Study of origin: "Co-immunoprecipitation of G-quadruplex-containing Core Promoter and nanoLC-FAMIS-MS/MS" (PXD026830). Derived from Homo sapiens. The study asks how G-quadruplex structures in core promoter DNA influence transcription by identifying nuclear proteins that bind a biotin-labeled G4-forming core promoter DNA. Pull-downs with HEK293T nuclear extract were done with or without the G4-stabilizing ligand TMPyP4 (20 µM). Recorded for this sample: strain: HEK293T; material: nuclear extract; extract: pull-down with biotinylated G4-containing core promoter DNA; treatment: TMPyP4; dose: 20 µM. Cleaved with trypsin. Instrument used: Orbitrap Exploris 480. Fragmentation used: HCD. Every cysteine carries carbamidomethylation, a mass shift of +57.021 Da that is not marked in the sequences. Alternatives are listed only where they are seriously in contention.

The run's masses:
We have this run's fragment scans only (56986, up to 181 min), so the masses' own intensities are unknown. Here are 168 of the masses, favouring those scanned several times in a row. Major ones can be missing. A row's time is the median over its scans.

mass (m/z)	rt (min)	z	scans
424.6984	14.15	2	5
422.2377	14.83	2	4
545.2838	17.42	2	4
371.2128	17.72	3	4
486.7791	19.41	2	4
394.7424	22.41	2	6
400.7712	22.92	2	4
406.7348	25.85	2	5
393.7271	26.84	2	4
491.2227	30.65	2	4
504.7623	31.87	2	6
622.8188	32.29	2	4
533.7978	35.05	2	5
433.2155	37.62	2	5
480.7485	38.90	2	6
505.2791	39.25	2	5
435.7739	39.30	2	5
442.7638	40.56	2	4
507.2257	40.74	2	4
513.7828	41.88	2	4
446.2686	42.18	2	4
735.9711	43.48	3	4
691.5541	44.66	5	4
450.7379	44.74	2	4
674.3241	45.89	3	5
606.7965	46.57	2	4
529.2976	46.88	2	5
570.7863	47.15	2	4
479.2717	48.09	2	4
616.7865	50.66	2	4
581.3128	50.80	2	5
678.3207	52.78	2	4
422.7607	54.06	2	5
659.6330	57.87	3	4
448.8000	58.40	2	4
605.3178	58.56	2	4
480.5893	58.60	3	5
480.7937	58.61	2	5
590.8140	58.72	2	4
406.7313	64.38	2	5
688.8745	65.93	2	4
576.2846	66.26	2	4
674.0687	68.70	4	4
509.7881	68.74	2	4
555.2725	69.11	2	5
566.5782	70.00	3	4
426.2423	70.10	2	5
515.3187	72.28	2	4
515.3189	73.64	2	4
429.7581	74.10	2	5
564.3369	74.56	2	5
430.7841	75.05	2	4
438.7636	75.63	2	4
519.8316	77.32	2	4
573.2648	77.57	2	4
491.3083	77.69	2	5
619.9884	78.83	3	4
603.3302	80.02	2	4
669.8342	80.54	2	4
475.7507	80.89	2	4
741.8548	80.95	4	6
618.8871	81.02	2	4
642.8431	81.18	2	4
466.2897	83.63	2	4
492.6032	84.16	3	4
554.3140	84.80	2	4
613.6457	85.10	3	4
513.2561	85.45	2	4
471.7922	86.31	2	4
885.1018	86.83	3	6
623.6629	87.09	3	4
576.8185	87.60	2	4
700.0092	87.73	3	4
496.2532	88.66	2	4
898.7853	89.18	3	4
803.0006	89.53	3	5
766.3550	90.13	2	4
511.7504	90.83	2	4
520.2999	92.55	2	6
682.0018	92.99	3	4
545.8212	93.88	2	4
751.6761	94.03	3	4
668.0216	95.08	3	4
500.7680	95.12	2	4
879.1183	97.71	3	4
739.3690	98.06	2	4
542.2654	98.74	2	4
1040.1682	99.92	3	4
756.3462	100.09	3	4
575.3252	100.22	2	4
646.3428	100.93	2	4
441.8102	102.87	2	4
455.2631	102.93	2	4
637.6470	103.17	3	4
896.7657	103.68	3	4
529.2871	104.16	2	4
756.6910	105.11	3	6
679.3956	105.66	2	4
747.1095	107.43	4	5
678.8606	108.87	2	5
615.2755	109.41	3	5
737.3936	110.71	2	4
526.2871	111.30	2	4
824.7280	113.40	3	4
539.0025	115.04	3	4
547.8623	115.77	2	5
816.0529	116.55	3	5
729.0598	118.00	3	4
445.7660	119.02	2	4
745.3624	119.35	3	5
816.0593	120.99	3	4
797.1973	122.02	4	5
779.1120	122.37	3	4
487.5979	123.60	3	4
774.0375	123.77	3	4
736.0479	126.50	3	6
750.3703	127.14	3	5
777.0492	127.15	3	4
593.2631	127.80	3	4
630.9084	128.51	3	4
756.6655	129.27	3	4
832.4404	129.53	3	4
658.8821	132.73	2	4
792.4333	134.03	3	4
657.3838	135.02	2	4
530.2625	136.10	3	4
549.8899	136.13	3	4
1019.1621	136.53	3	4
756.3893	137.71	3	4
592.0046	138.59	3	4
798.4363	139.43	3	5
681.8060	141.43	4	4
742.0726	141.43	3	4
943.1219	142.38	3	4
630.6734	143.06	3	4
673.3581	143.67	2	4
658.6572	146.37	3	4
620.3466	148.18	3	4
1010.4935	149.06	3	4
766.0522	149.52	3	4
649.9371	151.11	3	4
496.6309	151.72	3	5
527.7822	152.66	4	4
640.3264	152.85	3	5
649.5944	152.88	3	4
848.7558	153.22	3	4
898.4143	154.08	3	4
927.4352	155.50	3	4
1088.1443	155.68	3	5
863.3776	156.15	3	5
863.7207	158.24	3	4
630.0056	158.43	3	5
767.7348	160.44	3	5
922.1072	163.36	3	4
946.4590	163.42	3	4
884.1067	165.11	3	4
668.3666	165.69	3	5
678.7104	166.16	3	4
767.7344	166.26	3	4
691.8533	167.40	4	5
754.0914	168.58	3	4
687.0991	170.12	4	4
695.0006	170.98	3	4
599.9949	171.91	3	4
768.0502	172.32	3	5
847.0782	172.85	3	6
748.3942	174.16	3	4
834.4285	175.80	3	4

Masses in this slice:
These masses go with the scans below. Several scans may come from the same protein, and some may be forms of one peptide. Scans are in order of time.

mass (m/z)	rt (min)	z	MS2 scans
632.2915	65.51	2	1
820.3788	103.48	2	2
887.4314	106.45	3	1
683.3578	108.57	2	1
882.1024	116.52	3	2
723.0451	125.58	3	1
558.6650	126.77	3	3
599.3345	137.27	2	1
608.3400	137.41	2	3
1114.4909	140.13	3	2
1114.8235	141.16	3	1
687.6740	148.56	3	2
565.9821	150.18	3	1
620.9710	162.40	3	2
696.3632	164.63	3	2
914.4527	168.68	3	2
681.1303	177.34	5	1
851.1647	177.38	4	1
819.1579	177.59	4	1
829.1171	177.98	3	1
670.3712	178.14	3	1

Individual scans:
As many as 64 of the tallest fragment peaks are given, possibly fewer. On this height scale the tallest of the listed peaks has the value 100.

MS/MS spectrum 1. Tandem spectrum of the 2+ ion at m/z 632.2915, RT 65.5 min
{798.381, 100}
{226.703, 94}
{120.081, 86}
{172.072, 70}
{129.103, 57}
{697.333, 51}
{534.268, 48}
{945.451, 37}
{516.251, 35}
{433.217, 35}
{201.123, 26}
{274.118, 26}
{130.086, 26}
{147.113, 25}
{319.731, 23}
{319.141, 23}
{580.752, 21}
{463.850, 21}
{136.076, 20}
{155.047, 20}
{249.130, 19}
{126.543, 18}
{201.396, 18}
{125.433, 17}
Possible sequences:
  GNFFTYTGSGGR: 0.99
From: E3 ubiquitin-protein ligase UHRF1 (UHRF1, Q96T88)
Peak assignments:
{798.381, 100} (y8)
{226.703, 94} (?)
{120.081, 86} (F immonium)
{172.072, 70} (b2)
{129.103, 57} (?)
{697.333, 51} (y7)
{534.268, 48} (y6)
{945.451, 37} (y9)
{516.251, 35} (y6-H2O)
{433.217, 35} (y5)
{201.123, 26} (?)
{274.118, 26} (?)
{130.086, 26} (?)
{147.113, 25} (?)
{319.731, 23} (?)
{319.141, 23} (b3)
{580.752, 21} (?)
{463.850, 21} (?)
{136.076, 20} (Y immonium)
{155.047, 20} (b2-NH3)
{249.130, 19} (?)
{126.543, 18} (?)
{201.396, 18} (?)
{125.433, 17} (?)

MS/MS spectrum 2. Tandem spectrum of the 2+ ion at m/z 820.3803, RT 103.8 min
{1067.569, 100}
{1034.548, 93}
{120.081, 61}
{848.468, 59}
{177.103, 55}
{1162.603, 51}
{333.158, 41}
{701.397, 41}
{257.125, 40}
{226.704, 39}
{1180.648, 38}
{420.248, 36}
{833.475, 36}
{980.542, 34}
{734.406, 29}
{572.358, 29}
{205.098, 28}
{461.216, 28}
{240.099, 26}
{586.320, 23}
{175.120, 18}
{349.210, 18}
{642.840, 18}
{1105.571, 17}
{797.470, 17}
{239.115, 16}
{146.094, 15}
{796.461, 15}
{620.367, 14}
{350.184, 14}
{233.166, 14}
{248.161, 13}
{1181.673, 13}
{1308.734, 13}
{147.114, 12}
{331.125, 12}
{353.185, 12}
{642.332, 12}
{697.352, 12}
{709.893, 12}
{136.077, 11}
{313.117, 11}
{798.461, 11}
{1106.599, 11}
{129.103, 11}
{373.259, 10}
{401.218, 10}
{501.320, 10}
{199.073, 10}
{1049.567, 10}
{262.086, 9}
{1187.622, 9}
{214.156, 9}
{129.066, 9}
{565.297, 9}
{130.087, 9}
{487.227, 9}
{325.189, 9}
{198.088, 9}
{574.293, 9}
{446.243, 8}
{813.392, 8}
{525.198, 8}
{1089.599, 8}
Possible sequences:
  DTNM[Oxidation]GAWFEAQVVR: 0.99
From: E3 ubiquitin-protein ligase UHRF1 (UHRF1, Q96T88)
Peak assignments:
{1067.569, 100} (?)
{1034.548, 93} (y8)
{120.081, 61} (F immonium)
{848.468, 59} (y7)
{177.103, 55} (?)
{1162.603, 51} (y10)
{333.158, 41} (?)
{701.397, 41} (y6)
{257.125, 40} (?)
{226.704, 39} (?)
{1180.648, 38} (?)
{420.248, 36} (?)
{833.475, 36} (?)
{980.542, 34} (?)
{734.406, 29} (?)
{572.358, 29} (y5)
{205.098, 28} (?)
{461.216, 28} (?)
{240.099, 26} (?)
{586.320, 23} (?)
{175.120, 18} (y1)
{349.210, 18} (?)
{642.840, 18} (?)
{1105.571, 17} (y9)
{797.470, 17} (?)
{239.115, 16} (?)
{146.094, 15} (?)
{796.461, 15} (?)
{620.367, 14} (?)
{350.184, 14} (?)
{233.166, 14} (?)
{248.161, 13} (?)
{1181.673, 13} (?)
{1308.734, 13} (?)
{147.114, 12} (?)
{331.125, 12} (b3)
{353.185, 12} (?)
{642.332, 12} (?)
{697.352, 12} (?)
{709.893, 12} (?)
{136.077, 11} (?)
{313.117, 11} (b3-H2O)
{798.461, 11} (?)
{1106.599, 11} (?)
{129.103, 11} (?)
{373.259, 10} (y3)
{401.218, 10} (?)
{501.320, 10} (y4)
{199.073, 10} (b2-H2O)
{1049.567, 10} (?)
{262.086, 9} (?)
{1187.622, 9} (?)
{214.156, 9} (?)
{129.066, 9} (?)
{565.297, 9} (?)
{130.087, 9} (?)
{487.227, 9} (?)
{325.189, 9} (?)
{198.088, 9} (?)
{574.293, 9} (?)
{446.243, 8} (?)
{813.392, 8} (?)
{525.198, 8} (?)
{1089.599, 8} (?)
Likely also present: GFQQISFVNSIATTK, 2+, precursor 820.94. Ions: y1 (147.114) | b2 (205.098) | y2 (248.161) | b3 (333.158) | y3 (349.210) | y4 (420.248) | b4 (461.216) | y6 (620.367) | y7 (734.406) | y8 (833.475) | y9 (980.542)

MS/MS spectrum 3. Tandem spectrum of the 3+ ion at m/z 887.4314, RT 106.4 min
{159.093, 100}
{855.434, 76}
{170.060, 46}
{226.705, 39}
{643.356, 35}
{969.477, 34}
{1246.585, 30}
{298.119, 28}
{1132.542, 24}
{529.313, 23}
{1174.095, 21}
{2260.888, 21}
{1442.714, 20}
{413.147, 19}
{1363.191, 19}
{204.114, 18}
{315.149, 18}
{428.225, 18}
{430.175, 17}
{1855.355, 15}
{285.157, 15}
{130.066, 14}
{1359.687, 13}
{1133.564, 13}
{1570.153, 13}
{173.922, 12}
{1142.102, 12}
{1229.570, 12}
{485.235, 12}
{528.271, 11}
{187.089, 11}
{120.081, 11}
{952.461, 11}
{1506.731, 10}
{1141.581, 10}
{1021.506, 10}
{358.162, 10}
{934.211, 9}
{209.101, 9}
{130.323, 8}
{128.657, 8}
Possible sequences:
  WQDLEVGQVVM[Oxidation]LNYNPDNPKER: 0.90
From: E3 ubiquitin-protein ligase UHRF1 (UHRF1, Q96T88)
Peak assignments:
{159.093, 100} (W immonium)
{855.434, 76} (y7)
{170.060, 46} (?)
{226.705, 39} (?)
{643.356, 35} (y5)
{969.477, 34} (y8)
{1246.585, 30} (y10)
{298.119, 28} (b2-NH3)
{1132.542, 24} (y9)
{529.313, 23} (y4)
{1174.095, 21} (?)
{2260.888, 21} (?)
{1442.714, 20} (y12-CH4SO)
{413.147, 19} (b3-NH3)
{1363.191, 19} (?)
{204.114, 18} (?)
{315.149, 18} (b2)
{428.225, 18} (y7++)
{430.175, 17} (b3)
{1855.355, 15} (?)
{285.157, 15} (int VGQ)
{130.066, 14} (?)
{1359.687, 13} (y11)
{1133.564, 13} (?)
{1570.153, 13} (?)
{173.922, 12} (?)
{1142.102, 12} (?)
{1229.570, 12} (y10-NH3)
{485.235, 12} (y8++)
{528.271, 11} (?)
{187.089, 11} (?)
{120.081, 11} (?)
{952.461, 11} (y8-NH3)
{1506.731, 10} (y12)
{1141.581, 10} (?)
{1021.506, 10} (?)
{358.162, 10} (int DLE)
{934.211, 9} (?)
{209.101, 9} (?)
{130.323, 8} (?)
{128.657, 8} (?)

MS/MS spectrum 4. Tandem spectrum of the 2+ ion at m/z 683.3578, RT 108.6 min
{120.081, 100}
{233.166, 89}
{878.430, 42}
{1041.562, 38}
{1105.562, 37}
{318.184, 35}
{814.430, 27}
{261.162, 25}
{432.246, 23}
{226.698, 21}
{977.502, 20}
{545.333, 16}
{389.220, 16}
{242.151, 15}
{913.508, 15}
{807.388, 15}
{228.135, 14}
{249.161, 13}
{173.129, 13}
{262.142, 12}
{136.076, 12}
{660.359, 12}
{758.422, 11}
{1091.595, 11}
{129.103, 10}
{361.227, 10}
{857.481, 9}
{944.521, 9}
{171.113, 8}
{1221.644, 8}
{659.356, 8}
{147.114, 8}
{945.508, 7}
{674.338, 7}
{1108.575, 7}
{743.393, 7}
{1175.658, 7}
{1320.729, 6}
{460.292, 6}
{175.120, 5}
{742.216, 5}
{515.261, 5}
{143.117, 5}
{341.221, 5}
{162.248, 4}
Possible sequences:
  FLGAVAM[Oxidation]DLGIDK: 0.99
From: Small subunit processome component 20 homolog (UTP20, O75691)
Peak assignments:
{120.081, 100} (F immonium)
{233.166, 89} (a2)
{878.430, 42} (y8)
{1041.562, 38} (y11-CH4SO)
{1105.562, 37} (y11)
{318.184, 35} (b3)
{814.430, 27} (y8-CH4SO)
{261.162, 25} (b2)
{432.246, 23} (y4)
{226.698, 21} (?)
{977.502, 20} (y9)
{545.333, 16} (y5)
{389.220, 16} (b4)
{242.151, 15} (int LGA)
{913.508, 15} (y9-CH4SO)
{807.388, 15} (y7)
{228.135, 14} (int GAV)
{249.161, 13} (?)
{173.129, 13} (?)
{262.142, 12} (y2)
{136.076, 12} (?)
{660.359, 12} (y6)
{758.422, 11} (?)
{1091.595, 11} (?)
{129.103, 10} (y1-H2O)
{361.227, 10} (a4)
{857.481, 9} (?)
{944.521, 9} (?)
{171.113, 8} (int LG)
{1221.644, 8} (?)
{659.356, 8} (?)
{147.114, 8} (y1)
{945.508, 7} (?)
{674.338, 7} (?)
{1108.575, 7} (?)
{743.393, 7} (y7-CH4SO)
{1175.658, 7} (?)
{1320.729, 6} (?)
{460.292, 6} (?)
{175.120, 5} (?)
{742.216, 5} (?)
{515.261, 5} (?)
{143.117, 5} (int LG-CO)
{341.221, 5} (int LGAV)
{162.248, 4} (?)

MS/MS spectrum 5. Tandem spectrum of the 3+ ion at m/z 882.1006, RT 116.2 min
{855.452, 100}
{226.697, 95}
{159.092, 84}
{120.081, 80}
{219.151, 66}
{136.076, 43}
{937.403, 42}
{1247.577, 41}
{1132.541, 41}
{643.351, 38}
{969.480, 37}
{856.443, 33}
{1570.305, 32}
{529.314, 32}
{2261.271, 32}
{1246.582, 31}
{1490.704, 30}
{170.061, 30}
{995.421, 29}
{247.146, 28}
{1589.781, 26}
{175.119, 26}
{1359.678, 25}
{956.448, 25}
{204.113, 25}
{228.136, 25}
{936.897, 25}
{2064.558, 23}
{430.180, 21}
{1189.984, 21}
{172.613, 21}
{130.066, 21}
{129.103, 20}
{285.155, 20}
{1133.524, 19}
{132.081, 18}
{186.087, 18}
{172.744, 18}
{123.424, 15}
Against scan 3, this peptide measures about 15.99 Da lighter. Recurring here: that scan's b3, y4, y5, y8, y9, y10 and y11.
Possible sequences:
  WQDLEVGQVVMLNYNPDNPKER: 0.99
From: E3 ubiquitin-protein ligase UHRF1 (UHRF1, Q96T88)
Peak assignments:
{855.452, 100} (?)
{226.697, 95} (?)
{159.092, 84} (W immonium)
{120.081, 80} (?)
{219.151, 66} (?)
{136.076, 43} (Y immonium)
{937.403, 42} (?)
{1247.577, 41} (y10 iso1)
{1132.541, 41} (y9)
{643.351, 38} (y5)
{969.480, 37} (y8)
{856.443, 33} (?)
{1570.305, 32} (?)
{529.314, 32} (y4)
{2261.271, 32} (?)
{1246.582, 31} (y10)
{1490.704, 30} (y12)
{170.061, 30} (?)
{995.421, 29} (?)
{247.146, 28} (?)
{1589.781, 26} (y13)
{175.119, 26} (y1)
{1359.678, 25} (y11)
{956.448, 25} (b8)
{204.113, 25} (?)
{228.136, 25} (?)
{936.897, 25} (?)
{2064.558, 23} (?)
{430.180, 21} (b3)
{1189.984, 21} (?)
{172.613, 21} (?)
{130.066, 21} (?)
{129.103, 20} (?)
{285.155, 20} (int VGQ)
{1133.524, 19} (?)
{132.081, 18} (?)
{186.087, 18} (?)
{172.744, 18} (?)
{123.424, 15} (?)

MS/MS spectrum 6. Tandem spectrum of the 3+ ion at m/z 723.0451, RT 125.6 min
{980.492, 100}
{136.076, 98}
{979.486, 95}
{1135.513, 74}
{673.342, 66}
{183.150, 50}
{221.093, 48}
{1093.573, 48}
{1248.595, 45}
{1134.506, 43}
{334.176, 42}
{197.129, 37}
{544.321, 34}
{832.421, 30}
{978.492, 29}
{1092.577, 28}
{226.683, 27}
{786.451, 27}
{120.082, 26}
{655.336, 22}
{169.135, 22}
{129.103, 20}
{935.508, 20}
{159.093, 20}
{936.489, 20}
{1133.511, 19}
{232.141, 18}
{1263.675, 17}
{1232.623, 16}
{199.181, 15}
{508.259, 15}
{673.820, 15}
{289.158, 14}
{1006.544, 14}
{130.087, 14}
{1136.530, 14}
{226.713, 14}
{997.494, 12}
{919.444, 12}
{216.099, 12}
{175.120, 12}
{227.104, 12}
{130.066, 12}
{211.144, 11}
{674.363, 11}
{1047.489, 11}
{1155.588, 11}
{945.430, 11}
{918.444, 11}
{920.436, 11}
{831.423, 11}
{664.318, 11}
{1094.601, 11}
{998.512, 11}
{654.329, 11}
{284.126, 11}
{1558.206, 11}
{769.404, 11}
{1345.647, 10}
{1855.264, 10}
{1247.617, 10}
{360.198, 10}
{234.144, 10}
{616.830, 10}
Possible sequences:
  KLGLTMQYPEGYLEALANR: 0.90
From: E3 ubiquitin-protein ligase UHRF1 (UHRF1, Q96T88)
Peak assignments:
{980.492, 100} (?)
{136.076, 98} (Y immonium)
{979.486, 95} (?)
{1135.513, 74} (?)
{673.342, 66} (?)
{183.150, 50} (?)
{221.093, 48} (?)
{1093.573, 48} (?)
{1248.595, 45} (?)
{1134.506, 43} (?)
{334.176, 42} (?)
{197.129, 37} (?)
{544.321, 34} (y5)
{832.421, 30} (?)
{978.492, 29} (?)
{1092.577, 28} (?)
{226.683, 27} (?)
{786.451, 27} (y7)
{120.082, 26} (?)
{655.336, 22} (?)
{169.135, 22} (?)
{129.103, 20} (?)
{935.508, 20} (b8)
{159.093, 20} (?)
{936.489, 20} (?)
{1133.511, 19} (?)
{232.141, 18} (?)
{1263.675, 17} (?)
{1232.623, 16} (y11)
{199.181, 15} (?)
{508.259, 15} (b9-NH3++)
{673.820, 15} (?)
{289.158, 14} (y2)
{1006.544, 14} (y9)
{130.087, 14} (?)
{1136.530, 14} (?)
{226.713, 14} (?)
{997.494, 12} (?)
{919.444, 12} (?)
{216.099, 12} (?)
{175.120, 12} (y1)
{227.104, 12} (?)
{130.066, 12} (?)
{211.144, 11} (?)
{674.363, 11} (?)
{1047.489, 11} (?)
{1155.588, 11} (?)
{945.430, 11} (?)
{918.444, 11} (?)
{920.436, 11} (?)
{831.423, 11} (?)
{664.318, 11} (?)
{1094.601, 11} (?)
{998.512, 11} (?)
{654.329, 11} (?)
{284.126, 11} (?)
{1558.206, 11} (?)
{769.404, 11} (?)
{1345.647, 10} (?)
{1855.264, 10} (?)
{1247.617, 10} (?)
{360.198, 10} (y3)
{234.144, 10} (?)
{616.830, 10} (?)

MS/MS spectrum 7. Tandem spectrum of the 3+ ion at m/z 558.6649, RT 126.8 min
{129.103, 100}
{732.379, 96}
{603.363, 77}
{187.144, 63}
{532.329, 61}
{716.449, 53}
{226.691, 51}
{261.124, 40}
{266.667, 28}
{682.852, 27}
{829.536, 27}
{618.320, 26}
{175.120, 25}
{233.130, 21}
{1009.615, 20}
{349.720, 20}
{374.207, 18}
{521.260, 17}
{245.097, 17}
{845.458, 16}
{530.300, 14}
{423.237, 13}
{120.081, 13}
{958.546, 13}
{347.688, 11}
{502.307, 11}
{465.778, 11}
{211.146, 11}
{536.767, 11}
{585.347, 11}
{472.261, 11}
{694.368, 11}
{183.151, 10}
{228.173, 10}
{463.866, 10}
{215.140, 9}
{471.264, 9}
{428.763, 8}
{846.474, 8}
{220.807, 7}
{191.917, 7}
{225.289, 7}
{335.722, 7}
Possible sequences:
  VKPYLPM[Oxidation]IIAPLFR: 0.98
From: Small subunit processome component 20 homolog (UTP20, O75691)
Peak assignments:
{129.103, 100} (?)
{732.379, 96} (?)
{603.363, 77} (y5)
{187.144, 63} (?)
{532.329, 61} (y4)
{716.449, 53} (y6)
{226.691, 51} (?)
{261.124, 40} (?)
{266.667, 28} (y4++)
{682.852, 27} (?)
{829.536, 27} (y7)
{618.320, 26} (?)
{175.120, 25} (y1)
{233.130, 21} (?)
{1009.615, 20} (?)
{349.720, 20} (b6++)
{374.207, 18} (int PYL)
{521.260, 17} (?)
{245.097, 17} (?)
{845.458, 16} (b7)
{530.300, 14} (?)
{423.237, 13} (b7++)
{120.081, 13} (F immonium)
{958.546, 13} (b8)
{347.688, 11} (?)
{502.307, 11} (int KPYL)
{465.778, 11} (?)
{211.146, 11} (b2-NH3)
{536.767, 11} (?)
{585.347, 11} (y10-NH3++)
{472.261, 11} (?)
{694.368, 11} (?)
{183.151, 10} (?)
{228.173, 10} (b2)
{463.866, 10} (?)
{215.140, 9} (?)
{471.264, 9} (b4-NH3)
{428.763, 8} (?)
{846.474, 8} (?)
{220.807, 7} (?)
{191.917, 7} (?)
{225.289, 7} (?)
{335.722, 7} (?)

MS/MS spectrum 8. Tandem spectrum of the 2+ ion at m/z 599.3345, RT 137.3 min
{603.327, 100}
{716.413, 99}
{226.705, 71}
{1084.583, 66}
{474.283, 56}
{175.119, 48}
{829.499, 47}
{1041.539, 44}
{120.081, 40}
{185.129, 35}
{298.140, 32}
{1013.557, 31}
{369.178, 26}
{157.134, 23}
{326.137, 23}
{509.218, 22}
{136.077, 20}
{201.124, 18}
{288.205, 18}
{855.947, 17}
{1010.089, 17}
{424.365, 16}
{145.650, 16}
Possible sequences:
  LAS[Dehydrated]DLLEWIR: 0.50
  LASD[Dehydrated]LLEWIR: 0.40
The doubt is over which residue is modified.
From: Alpha-actinin-4 (ACTN4, O43707) (or a close relative)
Peak assignments (top candidate):
{603.327, 100} (y4)
{716.413, 99} (y5)
{226.705, 71} (?)
{1084.583, 66} (y9)
{474.283, 56} (y3)
{175.119, 48} (y1)
{829.499, 47} (y6)
{1041.539, 44} (?)
{120.081, 40} (?)
{185.129, 35} (b2)
{298.140, 32} (int S[Dehydrated]DL)
{1013.557, 31} (?)
{369.178, 26} (b4)
{157.134, 23} (a2)
{326.137, 23} (?)
{509.218, 22} (?)
{136.077, 20} (?)
{201.124, 18} (?)
{288.205, 18} (y2)
{855.947, 17} (?)
{1010.089, 17} (?)
{424.365, 16} (?)
{145.650, 16} (?)

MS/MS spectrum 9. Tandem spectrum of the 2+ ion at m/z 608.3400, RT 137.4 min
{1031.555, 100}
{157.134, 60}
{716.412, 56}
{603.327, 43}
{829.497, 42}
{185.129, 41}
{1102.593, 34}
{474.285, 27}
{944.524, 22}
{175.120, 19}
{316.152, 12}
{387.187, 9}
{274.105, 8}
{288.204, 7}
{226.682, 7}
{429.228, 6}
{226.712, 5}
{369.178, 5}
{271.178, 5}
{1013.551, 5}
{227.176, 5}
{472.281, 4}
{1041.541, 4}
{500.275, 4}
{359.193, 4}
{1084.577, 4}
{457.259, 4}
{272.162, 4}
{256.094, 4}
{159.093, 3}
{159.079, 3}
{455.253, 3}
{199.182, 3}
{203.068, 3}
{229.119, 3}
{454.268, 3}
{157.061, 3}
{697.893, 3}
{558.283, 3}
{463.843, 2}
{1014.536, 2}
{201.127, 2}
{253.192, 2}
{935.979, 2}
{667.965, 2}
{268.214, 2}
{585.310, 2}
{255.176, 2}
Possible sequences:
  LASDLLEWIR: 0.99
From: Alpha-actinin-4 (ACTN4, O43707) (or a close relative)
Peak assignments:
{1031.555, 100} (y8)
{157.134, 60} (a2)
{716.412, 56} (y5)
{603.327, 43} (y4)
{829.497, 42} (y6)
{185.129, 41} (b2)
{1102.593, 34} (y9)
{474.285, 27} (y3)
{944.524, 22} (y7)
{175.120, 19} (y1)
{316.152, 12} (int SDL)
{387.187, 9} (b4)
{274.105, 8} (int ASD)
{288.204, 7} (y2)
{226.682, 7} (?)
{429.228, 6} (?)
{226.712, 5} (?)
{369.178, 5} (b4-H2O)
{271.178, 5} (y2-NH3)
{1013.551, 5} (y8-H2O)
{227.176, 5} (int LL)
{472.281, 4} (a5)
{1041.541, 4} (?)
{500.275, 4} (b5)
{359.193, 4} (a4)
{1084.577, 4} (y9-H2O)
{457.259, 4} (y3-NH3)
{272.162, 4} (b3)
{256.094, 4} (int ASD-H2O)
{159.093, 3} (W immonium)
{159.079, 3} (int AS)
{455.253, 3} (?)
{199.182, 3} (int LL-CO)
{203.068, 3} (int SD)
{229.119, 3} (int DL)
{454.268, 3} (?)
{157.061, 3} (?)
{697.893, 3} (?)
{558.283, 3} (?)
{463.843, 2} (?)
{1014.536, 2} (y8-NH3)
{201.127, 2} (?)
{253.192, 2} (?)
{935.979, 2} (?)
{667.965, 2} (?)
{268.214, 2} (?)
{585.310, 2} (?)
{255.176, 2} (?)

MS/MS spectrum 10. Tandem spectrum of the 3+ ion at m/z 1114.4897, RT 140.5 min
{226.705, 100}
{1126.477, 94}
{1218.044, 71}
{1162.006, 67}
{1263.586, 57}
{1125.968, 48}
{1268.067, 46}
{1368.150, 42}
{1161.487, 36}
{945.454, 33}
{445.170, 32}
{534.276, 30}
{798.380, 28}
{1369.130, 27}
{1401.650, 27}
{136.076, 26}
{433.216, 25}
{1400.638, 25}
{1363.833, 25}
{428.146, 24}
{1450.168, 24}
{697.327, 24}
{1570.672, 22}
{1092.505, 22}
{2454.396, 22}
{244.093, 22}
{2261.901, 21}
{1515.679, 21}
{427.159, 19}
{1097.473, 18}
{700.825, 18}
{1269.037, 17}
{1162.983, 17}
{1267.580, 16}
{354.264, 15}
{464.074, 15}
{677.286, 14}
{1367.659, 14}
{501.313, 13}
Against scan 1, this peptide measures about 2077.88 Da heavier. The peaks in common include that scan's y5, y6, y7, y8 and y9.
Possible sequences:
  SNDGAYSLVLAGGYEDDVDHGNFFTYTGSGGR: 0.90
From: E3 ubiquitin-protein ligase UHRF1 (UHRF1, Q96T88)
Peak assignments:
{226.705, 100} (?)
{1126.477, 94} (y21++ iso1)
{1218.044, 71} (y23++)
{1162.006, 67} (?)
{1263.586, 57} (y12)
{1125.968, 48} (y21++)
{1268.067, 46} (?)
{1368.150, 42} (?)
{1161.487, 36} (y22++)
{945.454, 33} (y9)
{445.170, 32} (b5)
{534.276, 30} (y6)
{798.380, 28} (y8)
{1369.130, 27} (?)
{1401.650, 27} (y13 iso1)
{136.076, 26} (Y immonium)
{433.216, 25} (y5)
{1400.638, 25} (y13)
{1363.833, 25} (?)
{428.146, 24} (b5-NH3)
{1450.168, 24} (?)
{697.327, 24} (y7)
{1570.672, 22} (y30++)
{1092.505, 22} (y10)
{2454.396, 22} (?)
{244.093, 22} (int DGA)
{2261.901, 21} (?)
{1515.679, 21} (y14)
{427.159, 19} (b5-H2O)
{1097.473, 18} (y20++)
{700.825, 18} (y13++)
{1269.037, 17} (?)
{1162.983, 17} (?)
{1267.580, 16} (y24++)
{354.264, 15} (?)
{464.074, 15} (?)
{677.286, 14} (?)
{1367.659, 14} (?)
{501.313, 13} (?)

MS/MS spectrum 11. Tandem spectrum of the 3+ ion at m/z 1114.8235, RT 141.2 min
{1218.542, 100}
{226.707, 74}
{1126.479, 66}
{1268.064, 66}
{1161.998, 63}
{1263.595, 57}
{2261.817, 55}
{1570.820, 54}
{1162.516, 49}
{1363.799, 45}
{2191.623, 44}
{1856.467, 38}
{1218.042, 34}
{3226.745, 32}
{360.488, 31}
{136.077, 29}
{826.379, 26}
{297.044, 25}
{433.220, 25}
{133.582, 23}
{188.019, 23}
Possible sequences: not identified

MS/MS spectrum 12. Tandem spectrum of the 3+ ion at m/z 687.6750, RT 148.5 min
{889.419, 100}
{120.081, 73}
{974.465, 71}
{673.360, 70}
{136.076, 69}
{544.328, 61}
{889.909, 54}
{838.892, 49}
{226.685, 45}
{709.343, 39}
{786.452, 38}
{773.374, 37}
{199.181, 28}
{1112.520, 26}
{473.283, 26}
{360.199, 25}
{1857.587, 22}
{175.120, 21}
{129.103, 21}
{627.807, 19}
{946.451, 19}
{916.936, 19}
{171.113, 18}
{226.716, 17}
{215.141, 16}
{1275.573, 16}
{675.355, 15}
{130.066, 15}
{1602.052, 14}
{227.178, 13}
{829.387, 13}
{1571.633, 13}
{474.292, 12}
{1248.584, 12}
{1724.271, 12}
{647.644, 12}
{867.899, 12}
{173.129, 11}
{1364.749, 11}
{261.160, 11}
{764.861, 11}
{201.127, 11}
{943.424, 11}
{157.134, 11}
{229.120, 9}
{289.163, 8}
Compared with scan 6, the neutral mass is about 106.11 Da lighter. Shared peaks include that scan's y1, y2, y3, y5 and y7.
Possible sequences:
  LGLTMQYPEGYLEALANR with a sodium ion in place of a proton (+21.982 Da) (unlocalised): 0.90
From: E3 ubiquitin-protein ligase UHRF1 (UHRF1, Q96T88)
Peak assignments:
{889.419, 100} (y15++)
{120.081, 73} (?)
{974.465, 71} (y17++)
{673.360, 70} (y6)
{136.076, 69} (Y immonium)
{544.328, 61} (y5)
{889.909, 54} (?)
{838.892, 49} (y14++)
{226.685, 45} (?)
{709.343, 39} (y12++)
{786.452, 38} (y7)
{773.374, 37} (y13++)
{199.181, 28} (?)
{1112.520, 26} (b10)
{473.283, 26} (y4)
{360.199, 25} (y3)
{1857.587, 22} (?)
{175.120, 21} (y1)
{129.103, 21} (?)
{627.807, 19} (y11++)
{946.451, 19} (?)
{916.936, 19} (?)
{171.113, 18} (b2)
{226.716, 17} (?)
{215.141, 16} (int LT)
{1275.573, 16} (b11)
{675.355, 15} (?)
{130.066, 15} (?)
{1602.052, 14} (?)
{227.178, 13} (?)
{829.387, 13} (?)
{1571.633, 13} (?)
{474.292, 12} (?)
{1248.584, 12} (?)
{1724.271, 12} (?)
{647.644, 12} (?)
{867.899, 12} (?)
{173.129, 11} (?)
{1364.749, 11} (?)
{261.160, 11} (?)
{764.861, 11} (y13-NH3++)
{201.127, 11} (?)
{943.424, 11} (?)
{157.134, 11} (?)
{229.120, 9} (?)
{289.163, 8} (y2)

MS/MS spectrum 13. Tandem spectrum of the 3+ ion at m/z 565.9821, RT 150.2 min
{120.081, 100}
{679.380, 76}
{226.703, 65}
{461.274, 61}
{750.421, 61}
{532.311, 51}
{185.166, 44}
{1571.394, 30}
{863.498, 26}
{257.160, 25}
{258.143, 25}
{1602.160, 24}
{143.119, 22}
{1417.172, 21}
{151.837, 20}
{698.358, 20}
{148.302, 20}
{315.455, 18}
Possible sequences:
  LVGLESFSLAFASVQK: 0.90
From: Small subunit processome component 20 homolog (UTP20, O75691)
Peak assignments:
{120.081, 100} (F immonium)
{679.380, 76} (y6)
{226.703, 65} (?)
{461.274, 61} (y4)
{750.421, 61} (y7)
{532.311, 51} (y5)
{185.166, 44} (a2)
{1571.394, 30} (?)
{863.498, 26} (y8)
{257.160, 25} (y2-H2O)
{258.143, 25} (y2-NH3)
{1602.160, 24} (?)
{143.119, 22} (?)
{1417.172, 21} (?)
{151.837, 20} (?)
{698.358, 20} (?)
{148.302, 20} (?)
{315.455, 18} (?)

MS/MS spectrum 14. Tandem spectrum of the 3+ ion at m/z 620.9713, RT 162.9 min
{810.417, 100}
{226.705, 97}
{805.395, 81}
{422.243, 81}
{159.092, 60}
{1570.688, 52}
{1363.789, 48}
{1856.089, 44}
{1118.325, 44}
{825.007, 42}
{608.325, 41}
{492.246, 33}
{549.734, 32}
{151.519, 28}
Possible sequences:
  KDWLFDM[Oxidation]VTTWFGAK: 0.90
From: Small subunit processome component 20 homolog (UTP20, O75691)
Peak assignments:
{810.417, 100} (y7)
{226.705, 97} (?)
{805.395, 81} (b6)
{422.243, 81} (y4)
{159.092, 60} (W immonium)
{1570.688, 52} (?)
{1363.789, 48} (?)
{1856.089, 44} (?)
{1118.325, 44} (?)
{825.007, 42} (?)
{608.325, 41} (y5)
{492.246, 33} (?)
{549.734, 32} (?)
{151.519, 28} (?)

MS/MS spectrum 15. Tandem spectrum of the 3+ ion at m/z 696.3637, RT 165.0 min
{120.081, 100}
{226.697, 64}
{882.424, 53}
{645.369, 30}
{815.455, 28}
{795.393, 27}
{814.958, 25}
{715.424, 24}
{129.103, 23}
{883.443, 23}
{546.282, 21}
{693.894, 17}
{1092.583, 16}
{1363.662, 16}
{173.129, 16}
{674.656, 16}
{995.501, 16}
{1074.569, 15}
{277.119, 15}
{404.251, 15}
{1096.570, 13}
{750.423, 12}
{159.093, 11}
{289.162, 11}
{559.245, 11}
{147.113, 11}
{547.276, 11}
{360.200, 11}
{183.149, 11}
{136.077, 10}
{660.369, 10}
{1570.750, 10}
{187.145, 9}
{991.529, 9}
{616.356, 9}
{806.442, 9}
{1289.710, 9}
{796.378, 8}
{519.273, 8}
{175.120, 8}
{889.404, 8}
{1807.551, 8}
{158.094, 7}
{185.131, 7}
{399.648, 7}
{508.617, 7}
Possible sequences:
  KLLCTVFETLSDFESGLK: 0.90
From: Small subunit processome component 20 homolog (UTP20, O75691)
Peak assignments:
{120.081, 100} (F immonium)
{226.697, 64} (?)
{882.424, 53} (y8)
{645.369, 30} (?)
{815.455, 28} (?)
{795.393, 27} (y7)
{814.958, 25} (?)
{715.424, 24} (b6)
{129.103, 23} (y1-H2O)
{883.443, 23} (?)
{546.282, 21} (?)
{693.894, 17} (?)
{1092.583, 16} (b9)
{1363.662, 16} (?)
{173.129, 16} (?)
{674.656, 16} (?)
{995.501, 16} (y9)
{1074.569, 15} (b9-H2O)
{277.119, 15} (?)
{404.251, 15} (y4)
{1096.570, 13} (y10)
{750.423, 12} (?)
{159.093, 11} (?)
{289.162, 11} (?)
{559.245, 11} (?)
{147.113, 11} (y1)
{547.276, 11} (?)
{360.200, 11} (?)
{183.149, 11} (?)
{136.077, 10} (?)
{660.369, 10} (?)
{1570.750, 10} (?)
{187.145, 9} (?)
{991.529, 9} (b8)
{616.356, 9} (b5)
{806.442, 9} (?)
{1289.710, 9} (?)
{796.378, 8} (?)
{519.273, 8} (?)
{175.120, 8} (?)
{889.404, 8} (?)
{1807.551, 8} (?)
{158.094, 7} (?)
{185.131, 7} (?)
{399.648, 7} (?)
{508.617, 7} (?)

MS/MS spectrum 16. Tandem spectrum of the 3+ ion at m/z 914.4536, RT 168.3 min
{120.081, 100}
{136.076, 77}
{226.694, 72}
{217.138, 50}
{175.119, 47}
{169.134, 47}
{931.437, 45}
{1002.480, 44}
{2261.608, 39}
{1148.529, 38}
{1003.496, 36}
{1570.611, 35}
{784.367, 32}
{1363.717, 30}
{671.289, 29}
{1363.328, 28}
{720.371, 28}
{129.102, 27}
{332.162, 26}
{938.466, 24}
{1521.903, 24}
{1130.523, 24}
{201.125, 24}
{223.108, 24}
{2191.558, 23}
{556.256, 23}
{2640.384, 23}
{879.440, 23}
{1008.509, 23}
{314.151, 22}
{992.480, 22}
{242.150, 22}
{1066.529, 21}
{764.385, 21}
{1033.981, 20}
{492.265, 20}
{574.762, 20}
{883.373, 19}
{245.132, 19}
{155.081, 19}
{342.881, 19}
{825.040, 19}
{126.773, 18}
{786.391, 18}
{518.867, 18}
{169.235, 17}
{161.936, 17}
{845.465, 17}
Possible sequences:
  IMSLVDPNHSGLVTFQAFIDFM[Oxidation]SR: 0.90
From: Alpha-actinin-4 (ACTN4, O43707)
Peak assignments:
{120.081, 100} (F immonium)
{136.076, 77} (?)
{226.694, 72} (?)
{217.138, 50} (a2)
{175.119, 47} (y1)
{169.134, 47} (?)
{931.437, 45} (y7)
{1002.480, 44} (y8)
{2261.608, 39} (?)
{1148.529, 38} (?)
{1003.496, 36} (?)
{1570.611, 35} (?)
{784.367, 32} (y6)
{1363.717, 30} (b13)
{671.289, 29} (y5)
{1363.328, 28} (?)
{720.371, 28} (y6-CH4SO)
{129.102, 27} (?)
{332.162, 26} (b3)
{938.466, 24} (?)
{1521.903, 24} (?)
{1130.523, 24} (y9)
{201.125, 24} (?)
{223.108, 24} (?)
{2191.558, 23} (?)
{556.256, 23} (y4)
{2640.384, 23} (?)
{879.440, 23} (?)
{1008.509, 23} (?)
{314.151, 22} (b3-H2O)
{992.480, 22} (?)
{242.150, 22} (?)
{1066.529, 21} (y9-CH4SO)
{764.385, 21} (?)
{1033.981, 20} (?)
{492.265, 20} (?)
{574.762, 20} (?)
{883.373, 19} (?)
{245.132, 19} (b2)
{155.081, 19} (?)
{342.881, 19} (?)
{825.040, 19} (?)
{126.773, 18} (?)
{786.391, 18} (?)
{518.867, 18} (?)
{169.235, 17} (?)
{161.936, 17} (?)
{845.465, 17} (?)

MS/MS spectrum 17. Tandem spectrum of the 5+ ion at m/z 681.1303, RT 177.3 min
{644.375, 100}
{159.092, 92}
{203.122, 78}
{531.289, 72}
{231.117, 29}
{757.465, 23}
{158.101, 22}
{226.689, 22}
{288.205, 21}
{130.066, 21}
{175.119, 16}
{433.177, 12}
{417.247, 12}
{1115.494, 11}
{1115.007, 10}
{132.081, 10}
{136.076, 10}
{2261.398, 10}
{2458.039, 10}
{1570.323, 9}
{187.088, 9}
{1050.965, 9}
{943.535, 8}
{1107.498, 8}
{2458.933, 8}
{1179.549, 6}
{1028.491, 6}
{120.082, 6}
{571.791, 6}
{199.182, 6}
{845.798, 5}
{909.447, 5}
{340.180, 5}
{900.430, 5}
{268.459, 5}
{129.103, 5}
Possible sequences:
  MVSDINNGWQHLEQAEKGYEEWLLNEIR: 0.90
From: Alpha-actinin-4 (ACTN4, O43707)
Peak assignments:
{644.375, 100} (y5)
{159.092, 92} (W immonium)
{203.122, 78} (a2)
{531.289, 72} (y4)
{231.117, 29} (b2)
{757.465, 23} (y6)
{158.101, 22} (?)
{226.689, 22} (?)
{288.205, 21} (y2)
{130.066, 21} (?)
{175.119, 16} (y1)
{433.177, 12} (b4)
{417.247, 12} (y3)
{1115.494, 11} (?)
{1115.007, 10} (?)
{132.081, 10} (?)
{136.076, 10} (Y immonium)
{2261.398, 10} (?)
{2458.039, 10} (?)
{1570.323, 9} (?)
{187.088, 9} (?)
{1050.965, 9} (?)
{943.535, 8} (y7)
{1107.498, 8} (?)
{2458.933, 8} (?)
{1179.549, 6} (?)
{1028.491, 6} (?)
{120.082, 6} (?)
{571.791, 6} (?)
{199.182, 6} (?)
{845.798, 5} (?)
{909.447, 5} (?)
{340.180, 5} (?)
{900.430, 5} (?)
{268.459, 5} (?)
{129.103, 5} (?)

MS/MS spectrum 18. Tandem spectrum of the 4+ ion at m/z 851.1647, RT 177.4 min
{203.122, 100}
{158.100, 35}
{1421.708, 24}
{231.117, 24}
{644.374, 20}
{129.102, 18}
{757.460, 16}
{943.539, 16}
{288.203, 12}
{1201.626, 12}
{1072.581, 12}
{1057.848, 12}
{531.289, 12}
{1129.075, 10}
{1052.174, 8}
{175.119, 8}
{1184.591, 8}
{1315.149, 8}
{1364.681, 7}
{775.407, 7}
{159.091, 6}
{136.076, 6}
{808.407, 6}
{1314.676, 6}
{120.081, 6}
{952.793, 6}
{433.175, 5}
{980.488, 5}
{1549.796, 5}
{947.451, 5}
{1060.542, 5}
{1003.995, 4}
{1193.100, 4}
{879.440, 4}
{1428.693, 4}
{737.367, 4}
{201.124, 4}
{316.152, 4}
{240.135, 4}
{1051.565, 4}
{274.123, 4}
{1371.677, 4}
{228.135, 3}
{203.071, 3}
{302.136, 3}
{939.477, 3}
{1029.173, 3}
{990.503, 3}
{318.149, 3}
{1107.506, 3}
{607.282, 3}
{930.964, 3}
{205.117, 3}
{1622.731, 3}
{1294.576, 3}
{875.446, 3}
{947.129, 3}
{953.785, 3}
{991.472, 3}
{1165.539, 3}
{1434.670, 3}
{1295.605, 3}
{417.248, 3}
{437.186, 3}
Same neutral mass as scan 17, at another charge and at about the same time. The peaks in common include that scan's b4, y1, y2, y3, y4, y5, y6 and y7.
Possible sequences:
  MVSDINNGWQHLEQAEKGYEEWLLNEIR: 0.99
From: Alpha-actinin-4 (ACTN4, O43707)
Peak assignments:
{203.122, 100} (a2)
{158.100, 35} (?)
{1421.708, 24} (y11)
{231.117, 24} (b2)
{644.374, 20} (y5)
{129.102, 18} (?)
{757.460, 16} (y6)
{943.539, 16} (y7)
{288.203, 12} (y2)
{1201.626, 12} (y9)
{1072.581, 12} (y8)
{1057.848, 12} (y26+++)
{531.289, 12} (y4)
{1129.075, 10} (y18++)
{1052.174, 8} (?)
{175.119, 8} (y1)
{1184.591, 8} (y9-NH3)
{1315.149, 8} (?)
{1364.681, 7} (y10)
{775.407, 7} (y12++)
{159.091, 6} (W immonium)
{136.076, 6} (Y immonium)
{808.407, 6} (?)
{1314.676, 6} (?)
{120.081, 6} (?)
{952.793, 6} (y23+++)
{433.175, 5} (b4)
{980.488, 5} (?)
{1549.796, 5} (y12)
{947.451, 5} (?)
{1060.542, 5} (y17++)
{1003.995, 4} (y16++)
{1193.100, 4} (y19++)
{879.440, 4} (?)
{1428.693, 4} (y23++)
{737.367, 4} (?)
{201.124, 4} (?)
{316.152, 4} (int SDI)
{240.135, 4} (?)
{1051.565, 4} (?)
{274.123, 4} (?)
{1371.677, 4} (y22++)
{228.135, 3} (int IN)
{203.071, 3} (?)
{302.136, 3} (int VSD)
{939.477, 3} (y15++)
{1029.173, 3} (?)
{990.503, 3} (?)
{318.149, 3} (b3)
{1107.506, 3} (?)
{607.282, 3} (?)
{930.964, 3} (y15-NH3++)
{205.117, 3} (?)
{1622.731, 3} (?)
{1294.576, 3} (?)
{875.446, 3} (y14++)
{947.129, 3} (?)
{953.785, 3} (?)
{991.472, 3} (?)
{1165.539, 3} (b20++)
{1434.670, 3} (?)
{1295.605, 3} (?)
{417.248, 3} (y3)
{437.186, 3} (?)

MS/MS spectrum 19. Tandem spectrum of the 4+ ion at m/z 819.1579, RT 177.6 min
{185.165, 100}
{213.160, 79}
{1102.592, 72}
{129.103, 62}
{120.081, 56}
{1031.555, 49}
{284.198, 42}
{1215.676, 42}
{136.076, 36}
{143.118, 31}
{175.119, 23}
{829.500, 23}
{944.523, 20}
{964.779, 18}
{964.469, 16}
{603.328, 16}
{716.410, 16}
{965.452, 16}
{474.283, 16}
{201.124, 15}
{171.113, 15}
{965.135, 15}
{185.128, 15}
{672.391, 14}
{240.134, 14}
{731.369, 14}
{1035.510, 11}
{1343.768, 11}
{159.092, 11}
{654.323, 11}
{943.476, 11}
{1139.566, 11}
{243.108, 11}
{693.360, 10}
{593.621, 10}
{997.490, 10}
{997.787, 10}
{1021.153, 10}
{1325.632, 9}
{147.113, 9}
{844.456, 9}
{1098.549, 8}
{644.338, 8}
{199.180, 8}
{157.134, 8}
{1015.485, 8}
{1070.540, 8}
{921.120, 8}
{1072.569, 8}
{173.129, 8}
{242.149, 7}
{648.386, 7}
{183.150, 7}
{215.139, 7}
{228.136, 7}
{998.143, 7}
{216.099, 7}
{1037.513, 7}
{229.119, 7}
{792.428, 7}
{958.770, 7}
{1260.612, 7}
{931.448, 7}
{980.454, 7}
Relative to scan 9, this peptide measures about 2057.94 Da heavier. Shared peaks include that scan's y1, y3, y4, y5, y6, y7, y8 and y9.
Possible sequences:
  VLAVNQENEHLM[Oxidation]EDYEKLASDLLEWIR: 0.99
From: Alpha-actinin-4 (ACTN4, O43707)
Peak assignments:
{185.165, 100} (a2)
{213.160, 79} (b2)
{1102.592, 72} (y9)
{129.103, 62} (?)
{120.081, 56} (?)
{1031.555, 49} (y8)
{284.198, 42} (b3)
{1215.676, 42} (y10)
{136.076, 36} (Y immonium)
{143.118, 31} (int AV-CO)
{175.119, 23} (y1)
{829.500, 23} (y6)
{944.523, 20} (y7)
{964.779, 18} (?)
{964.469, 16} (?)
{603.328, 16} (y4)
{716.410, 16} (y5)
{965.452, 16} (?)
{474.283, 16} (y3)
{201.124, 15} (int DL-CO)
{171.113, 15} (int AV)
{965.135, 15} (?)
{185.128, 15} (int LA)
{672.391, 14} (y11++)
{240.134, 14} (?)
{731.369, 14} (?)
{1035.510, 11} (?)
{1343.768, 11} (y11)
{159.092, 11} (W immonium)
{654.323, 11} (?)
{943.476, 11} (?)
{1139.566, 11} (?)
{243.108, 11} (int NQ)
{693.360, 10} (?)
{593.621, 10} (?)
{997.490, 10} (b9)
{997.787, 10} (?)
{1021.153, 10} (y25+++)
{1325.632, 9} (?)
{147.113, 9} (?)
{844.456, 9} (?)
{1098.549, 8} (?)
{644.338, 8} (?)
{199.180, 8} (?)
{157.134, 8} (int LA-CO)
{1015.485, 8} (?)
{1070.540, 8} (y17++)
{921.120, 8} (?)
{1072.569, 8} (?)
{173.129, 8} (?)
{242.149, 7} (?)
{648.386, 7} (?)
{183.150, 7} (?)
{215.139, 7} (?)
{228.136, 7} (?)
{998.143, 7} (?)
{216.099, 7} (?)
{1037.513, 7} (?)
{229.119, 7} (int DL)
{792.428, 7} (?)
{958.770, 7} (?)
{1260.612, 7} (y20++)
{931.448, 7} (?)
{980.454, 7} (?)

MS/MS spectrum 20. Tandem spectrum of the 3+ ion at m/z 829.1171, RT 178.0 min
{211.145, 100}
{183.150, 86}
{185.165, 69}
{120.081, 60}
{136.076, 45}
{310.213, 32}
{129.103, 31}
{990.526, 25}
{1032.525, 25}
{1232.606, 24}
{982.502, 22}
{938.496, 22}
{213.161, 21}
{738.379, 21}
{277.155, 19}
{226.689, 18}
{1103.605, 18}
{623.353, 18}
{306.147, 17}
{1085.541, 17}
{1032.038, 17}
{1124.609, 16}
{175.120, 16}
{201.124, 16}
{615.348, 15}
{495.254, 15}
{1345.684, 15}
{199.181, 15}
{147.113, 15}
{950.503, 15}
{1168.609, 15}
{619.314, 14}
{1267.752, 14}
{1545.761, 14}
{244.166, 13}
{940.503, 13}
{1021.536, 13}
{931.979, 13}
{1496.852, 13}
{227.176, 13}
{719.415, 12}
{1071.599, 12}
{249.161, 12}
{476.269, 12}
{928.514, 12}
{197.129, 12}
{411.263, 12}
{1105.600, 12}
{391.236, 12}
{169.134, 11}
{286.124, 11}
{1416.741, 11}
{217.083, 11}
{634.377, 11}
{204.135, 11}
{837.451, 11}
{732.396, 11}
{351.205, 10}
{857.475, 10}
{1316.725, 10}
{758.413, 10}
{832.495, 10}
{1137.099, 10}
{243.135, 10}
Possible sequences:
  VIPLVTGFIEALFM[Oxidation]TVDKGSFGK: 0.99
From: Small subunit processome component 20 homolog (UTP20, O75691)
Peak assignments:
{211.145, 100} (?)
{183.150, 86} (?)
{185.165, 69} (a2)
{120.081, 60} (F immonium)
{136.076, 45} (?)
{310.213, 32} (b3)
{129.103, 31} (y1-H2O)
{990.526, 25} (?)
{1032.525, 25} (?)
{1232.606, 24} (y11)
{982.502, 22} (y18++)
{938.496, 22} (y9)
{213.161, 21} (b2)
{738.379, 21} (y7)
{277.155, 19} (?)
{226.689, 18} (?)
{1103.605, 18} (?)
{623.353, 18} (y6)
{306.147, 17} (int TGF)
{1085.541, 17} (y10)
{1032.038, 17} (y19++)
{1124.609, 16} (?)
{175.120, 16} (?)
{201.124, 16} (?)
{615.348, 15} (int PLVTGF)
{495.254, 15} (y5)
{1345.684, 15} (y12)
{199.181, 15} (?)
{147.113, 15} (y1)
{950.503, 15} (y18-CH4SO++)
{1168.609, 15} (y11-CH4SO)
{619.314, 14} (?)
{1267.752, 14} (?)
{1545.761, 14} (y14)
{244.166, 13} (?)
{940.503, 13} (?)
{1021.536, 13} (y10-CH4SO)
{931.979, 13} (y17++)
{1496.852, 13} (?)
{227.176, 13} (?)
{719.415, 12} (?)
{1071.599, 12} (?)
{249.161, 12} (?)
{476.269, 12} (?)
{928.514, 12} (?)
{197.129, 12} (?)
{411.263, 12} (int PLVT)
{1105.600, 12} (?)
{391.236, 12} (?)
{169.134, 11} (?)
{286.124, 11} (?)
{1416.741, 11} (y13)
{217.083, 11} (?)
{634.377, 11} (?)
{204.135, 11} (y2)
{837.451, 11} (y8)
{732.396, 11} (?)
{351.205, 10} (y3)
{857.475, 10} (?)
{1316.725, 10} (?)
{758.413, 10} (?)
{832.495, 10} (?)
{1137.099, 10} (y21++)
{243.135, 10} (?)

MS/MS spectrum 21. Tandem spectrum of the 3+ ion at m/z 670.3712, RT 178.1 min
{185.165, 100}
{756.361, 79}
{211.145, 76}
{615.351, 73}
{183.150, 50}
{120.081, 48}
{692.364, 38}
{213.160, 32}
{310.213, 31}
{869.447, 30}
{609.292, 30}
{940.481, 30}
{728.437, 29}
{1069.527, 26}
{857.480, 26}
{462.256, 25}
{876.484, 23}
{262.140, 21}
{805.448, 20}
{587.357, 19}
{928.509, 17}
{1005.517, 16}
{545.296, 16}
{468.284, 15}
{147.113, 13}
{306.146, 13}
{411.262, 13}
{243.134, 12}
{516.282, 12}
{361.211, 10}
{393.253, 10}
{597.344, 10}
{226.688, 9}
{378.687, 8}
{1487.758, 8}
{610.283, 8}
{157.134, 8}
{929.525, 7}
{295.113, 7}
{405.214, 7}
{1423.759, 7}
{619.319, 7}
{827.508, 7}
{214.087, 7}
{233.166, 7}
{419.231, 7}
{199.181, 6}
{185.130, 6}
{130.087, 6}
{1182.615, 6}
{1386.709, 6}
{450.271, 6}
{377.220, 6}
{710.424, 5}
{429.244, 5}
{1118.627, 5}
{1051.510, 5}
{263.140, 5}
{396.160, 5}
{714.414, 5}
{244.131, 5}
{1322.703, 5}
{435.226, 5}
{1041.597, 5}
Relative to scan 20, the neutral mass is about 476.24 Da lighter. Recurring here: that scan's b2, b3 and y1. Moved by the same mass: scan 20's y7 to 262.140 (y2 here), y8 to 361.211 (y3 here), y9 to 462.256 (y4 here), y10 to 609.292 (y5 here), y11 to 756.361 (y6 here).
Possible sequences:
  VIPLVTGFIEALFM[Oxidation]TVDK: 0.99
From: Small subunit processome component 20 homolog (UTP20, O75691)
Peak assignments:
{185.165, 100} (a2)
{756.361, 79} (y6)
{211.145, 76} (int IP)
{615.351, 73} (int PLVTGF)
{183.150, 50} (int IP-CO)
{120.081, 48} (F immonium)
{692.364, 38} (y6-CH4SO)
{213.160, 32} (b2)
{310.213, 31} (b3)
{869.447, 30} (y7)
{609.292, 30} (y5)
{940.481, 30} (y8)
{728.437, 29} (?)
{1069.527, 26} (y9)
{857.480, 26} (?)
{462.256, 25} (y4)
{876.484, 23} (y8-CH4SO)
{262.140, 21} (y2)
{805.448, 20} (y7-CH4SO)
{587.357, 19} (?)
{928.509, 17} (?)
{1005.517, 16} (?)
{545.296, 16} (y5-CH4SO)
{468.284, 15} (int PLVTG)
{147.113, 13} (y1)
{306.146, 13} (int TGF)
{411.262, 13} (int PLVT)
{243.134, 12} (int IE)
{516.282, 12} (?)
{361.211, 10} (y3)
{393.253, 10} (?)
{597.344, 10} (?)
{226.688, 9} (?)
{378.687, 8} (y6++)
{1487.758, 8} (y13)
{610.283, 8} (?)
{157.134, 8} (int AL-CO)
{929.525, 7} (?)
{295.113, 7} (int FM[Oxidation])
{405.214, 7} (int VTGF)
{1423.759, 7} (y13-CH4SO)
{619.319, 7} (?)
{827.508, 7} (b8)
{214.087, 7} (?)
{233.166, 7} (?)
{419.231, 7} (int TGFI)
{199.181, 6} (?)
{185.130, 6} (int AL)
{130.087, 6} (y1-NH3)
{1182.615, 6} (y10)
{1386.709, 6} (y12)
{450.271, 6} (?)
{377.220, 6} (?)
{710.424, 5} (?)
{429.244, 5} (?)
{1118.627, 5} (?)
{1051.510, 5} (y9-H2O)
{263.140, 5} (?)
{396.160, 5} (int FM[Oxidation]T)
{714.414, 5} (?)
{244.131, 5} (y2-H2O)
{1322.703, 5} (y12-CH4SO)
{435.226, 5} (y7++)
{1041.597, 5} (?)

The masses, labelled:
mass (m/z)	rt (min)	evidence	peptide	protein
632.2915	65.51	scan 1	GNFFTYTGSGGR	UHRF1
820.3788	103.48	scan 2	DTNM[Oxidation]GAWFEAQVVR	UHRF1
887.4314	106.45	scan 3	WQDLEVGQVVM[Oxidation]LNYNPDNPKER	UHRF1
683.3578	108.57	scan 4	FLGAVAM[Oxidation]DLGIDK	UTP20
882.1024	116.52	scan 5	WQDLEVGQVVMLNYNPDNPKER	UHRF1
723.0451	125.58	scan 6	KLGLTMQYPEGYLEALANR	UHRF1
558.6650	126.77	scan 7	VKPYLPM[Oxidation]IIAPLFR	UTP20
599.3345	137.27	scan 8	LAS[Dehydrated]DLLEWIR (site uncertain)	ACTN4 (or a close relative)
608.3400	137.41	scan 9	LASDLLEWIR	ACTN4 (or a close relative)
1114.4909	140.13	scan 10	SNDGAYSLVLAGGYEDDVDHGNFFTYTGSGGR	UHRF1
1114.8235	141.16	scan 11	unknown	-
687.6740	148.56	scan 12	LGLTMQYPEGYLEALANR with a sodium ion in place of a proton (+21.982 Da); the site is not settled	UHRF1
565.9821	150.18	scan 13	LVGLESFSLAFASVQK	UTP20
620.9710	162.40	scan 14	KDWLFDM[Oxidation]VTTWFGAK	UTP20
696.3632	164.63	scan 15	KLLCTVFETLSDFESGLK	UTP20
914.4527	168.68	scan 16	IMSLVDPNHSGLVTFQAFIDFM[Oxidation]SR	ACTN4
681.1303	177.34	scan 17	MVSDINNGWQHLEQAEKGYEEWLLNEIR	ACTN4
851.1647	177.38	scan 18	MVSDINNGWQHLEQAEKGYEEWLLNEIR	ACTN4
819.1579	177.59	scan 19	VLAVNQENEHLM[Oxidation]EDYEKLASDLLEWIR	ACTN4
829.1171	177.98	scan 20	VIPLVTGFIEALFM[Oxidation]TVDKGSFGK	UTP20
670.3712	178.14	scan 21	VIPLVTGFIEALFM[Oxidation]TVDK	UTP20

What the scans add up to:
- Scans 1, 2, 3, 5, 6, 10 and 12: 6 peptides of E3 ubiquitin-protein ligase UHRF1 (UHRF1, Q96T88). These scans cover residues 145-158, 214-235, 453-484 and 600-618 of its 793 residues.
- Scans 4, 7, 13, 14, 15, 20 and 21: 7 peptides of Small subunit processome component 20 homolog (UTP20, O75691). These scans cover residues 536-558, 1408-1425, 2362-2376, 2650-2676 and 2703-2718 of its 2785 residues.
- Scans 8, 9, 16, 17, 18 and 19: 4 peptides of Alpha-actinin-4 (ACTN4, O43707). These scans cover residues 284-310, 379-406 and 814-837 of its 911 residues. 1 of the peptides could also come from a close relative.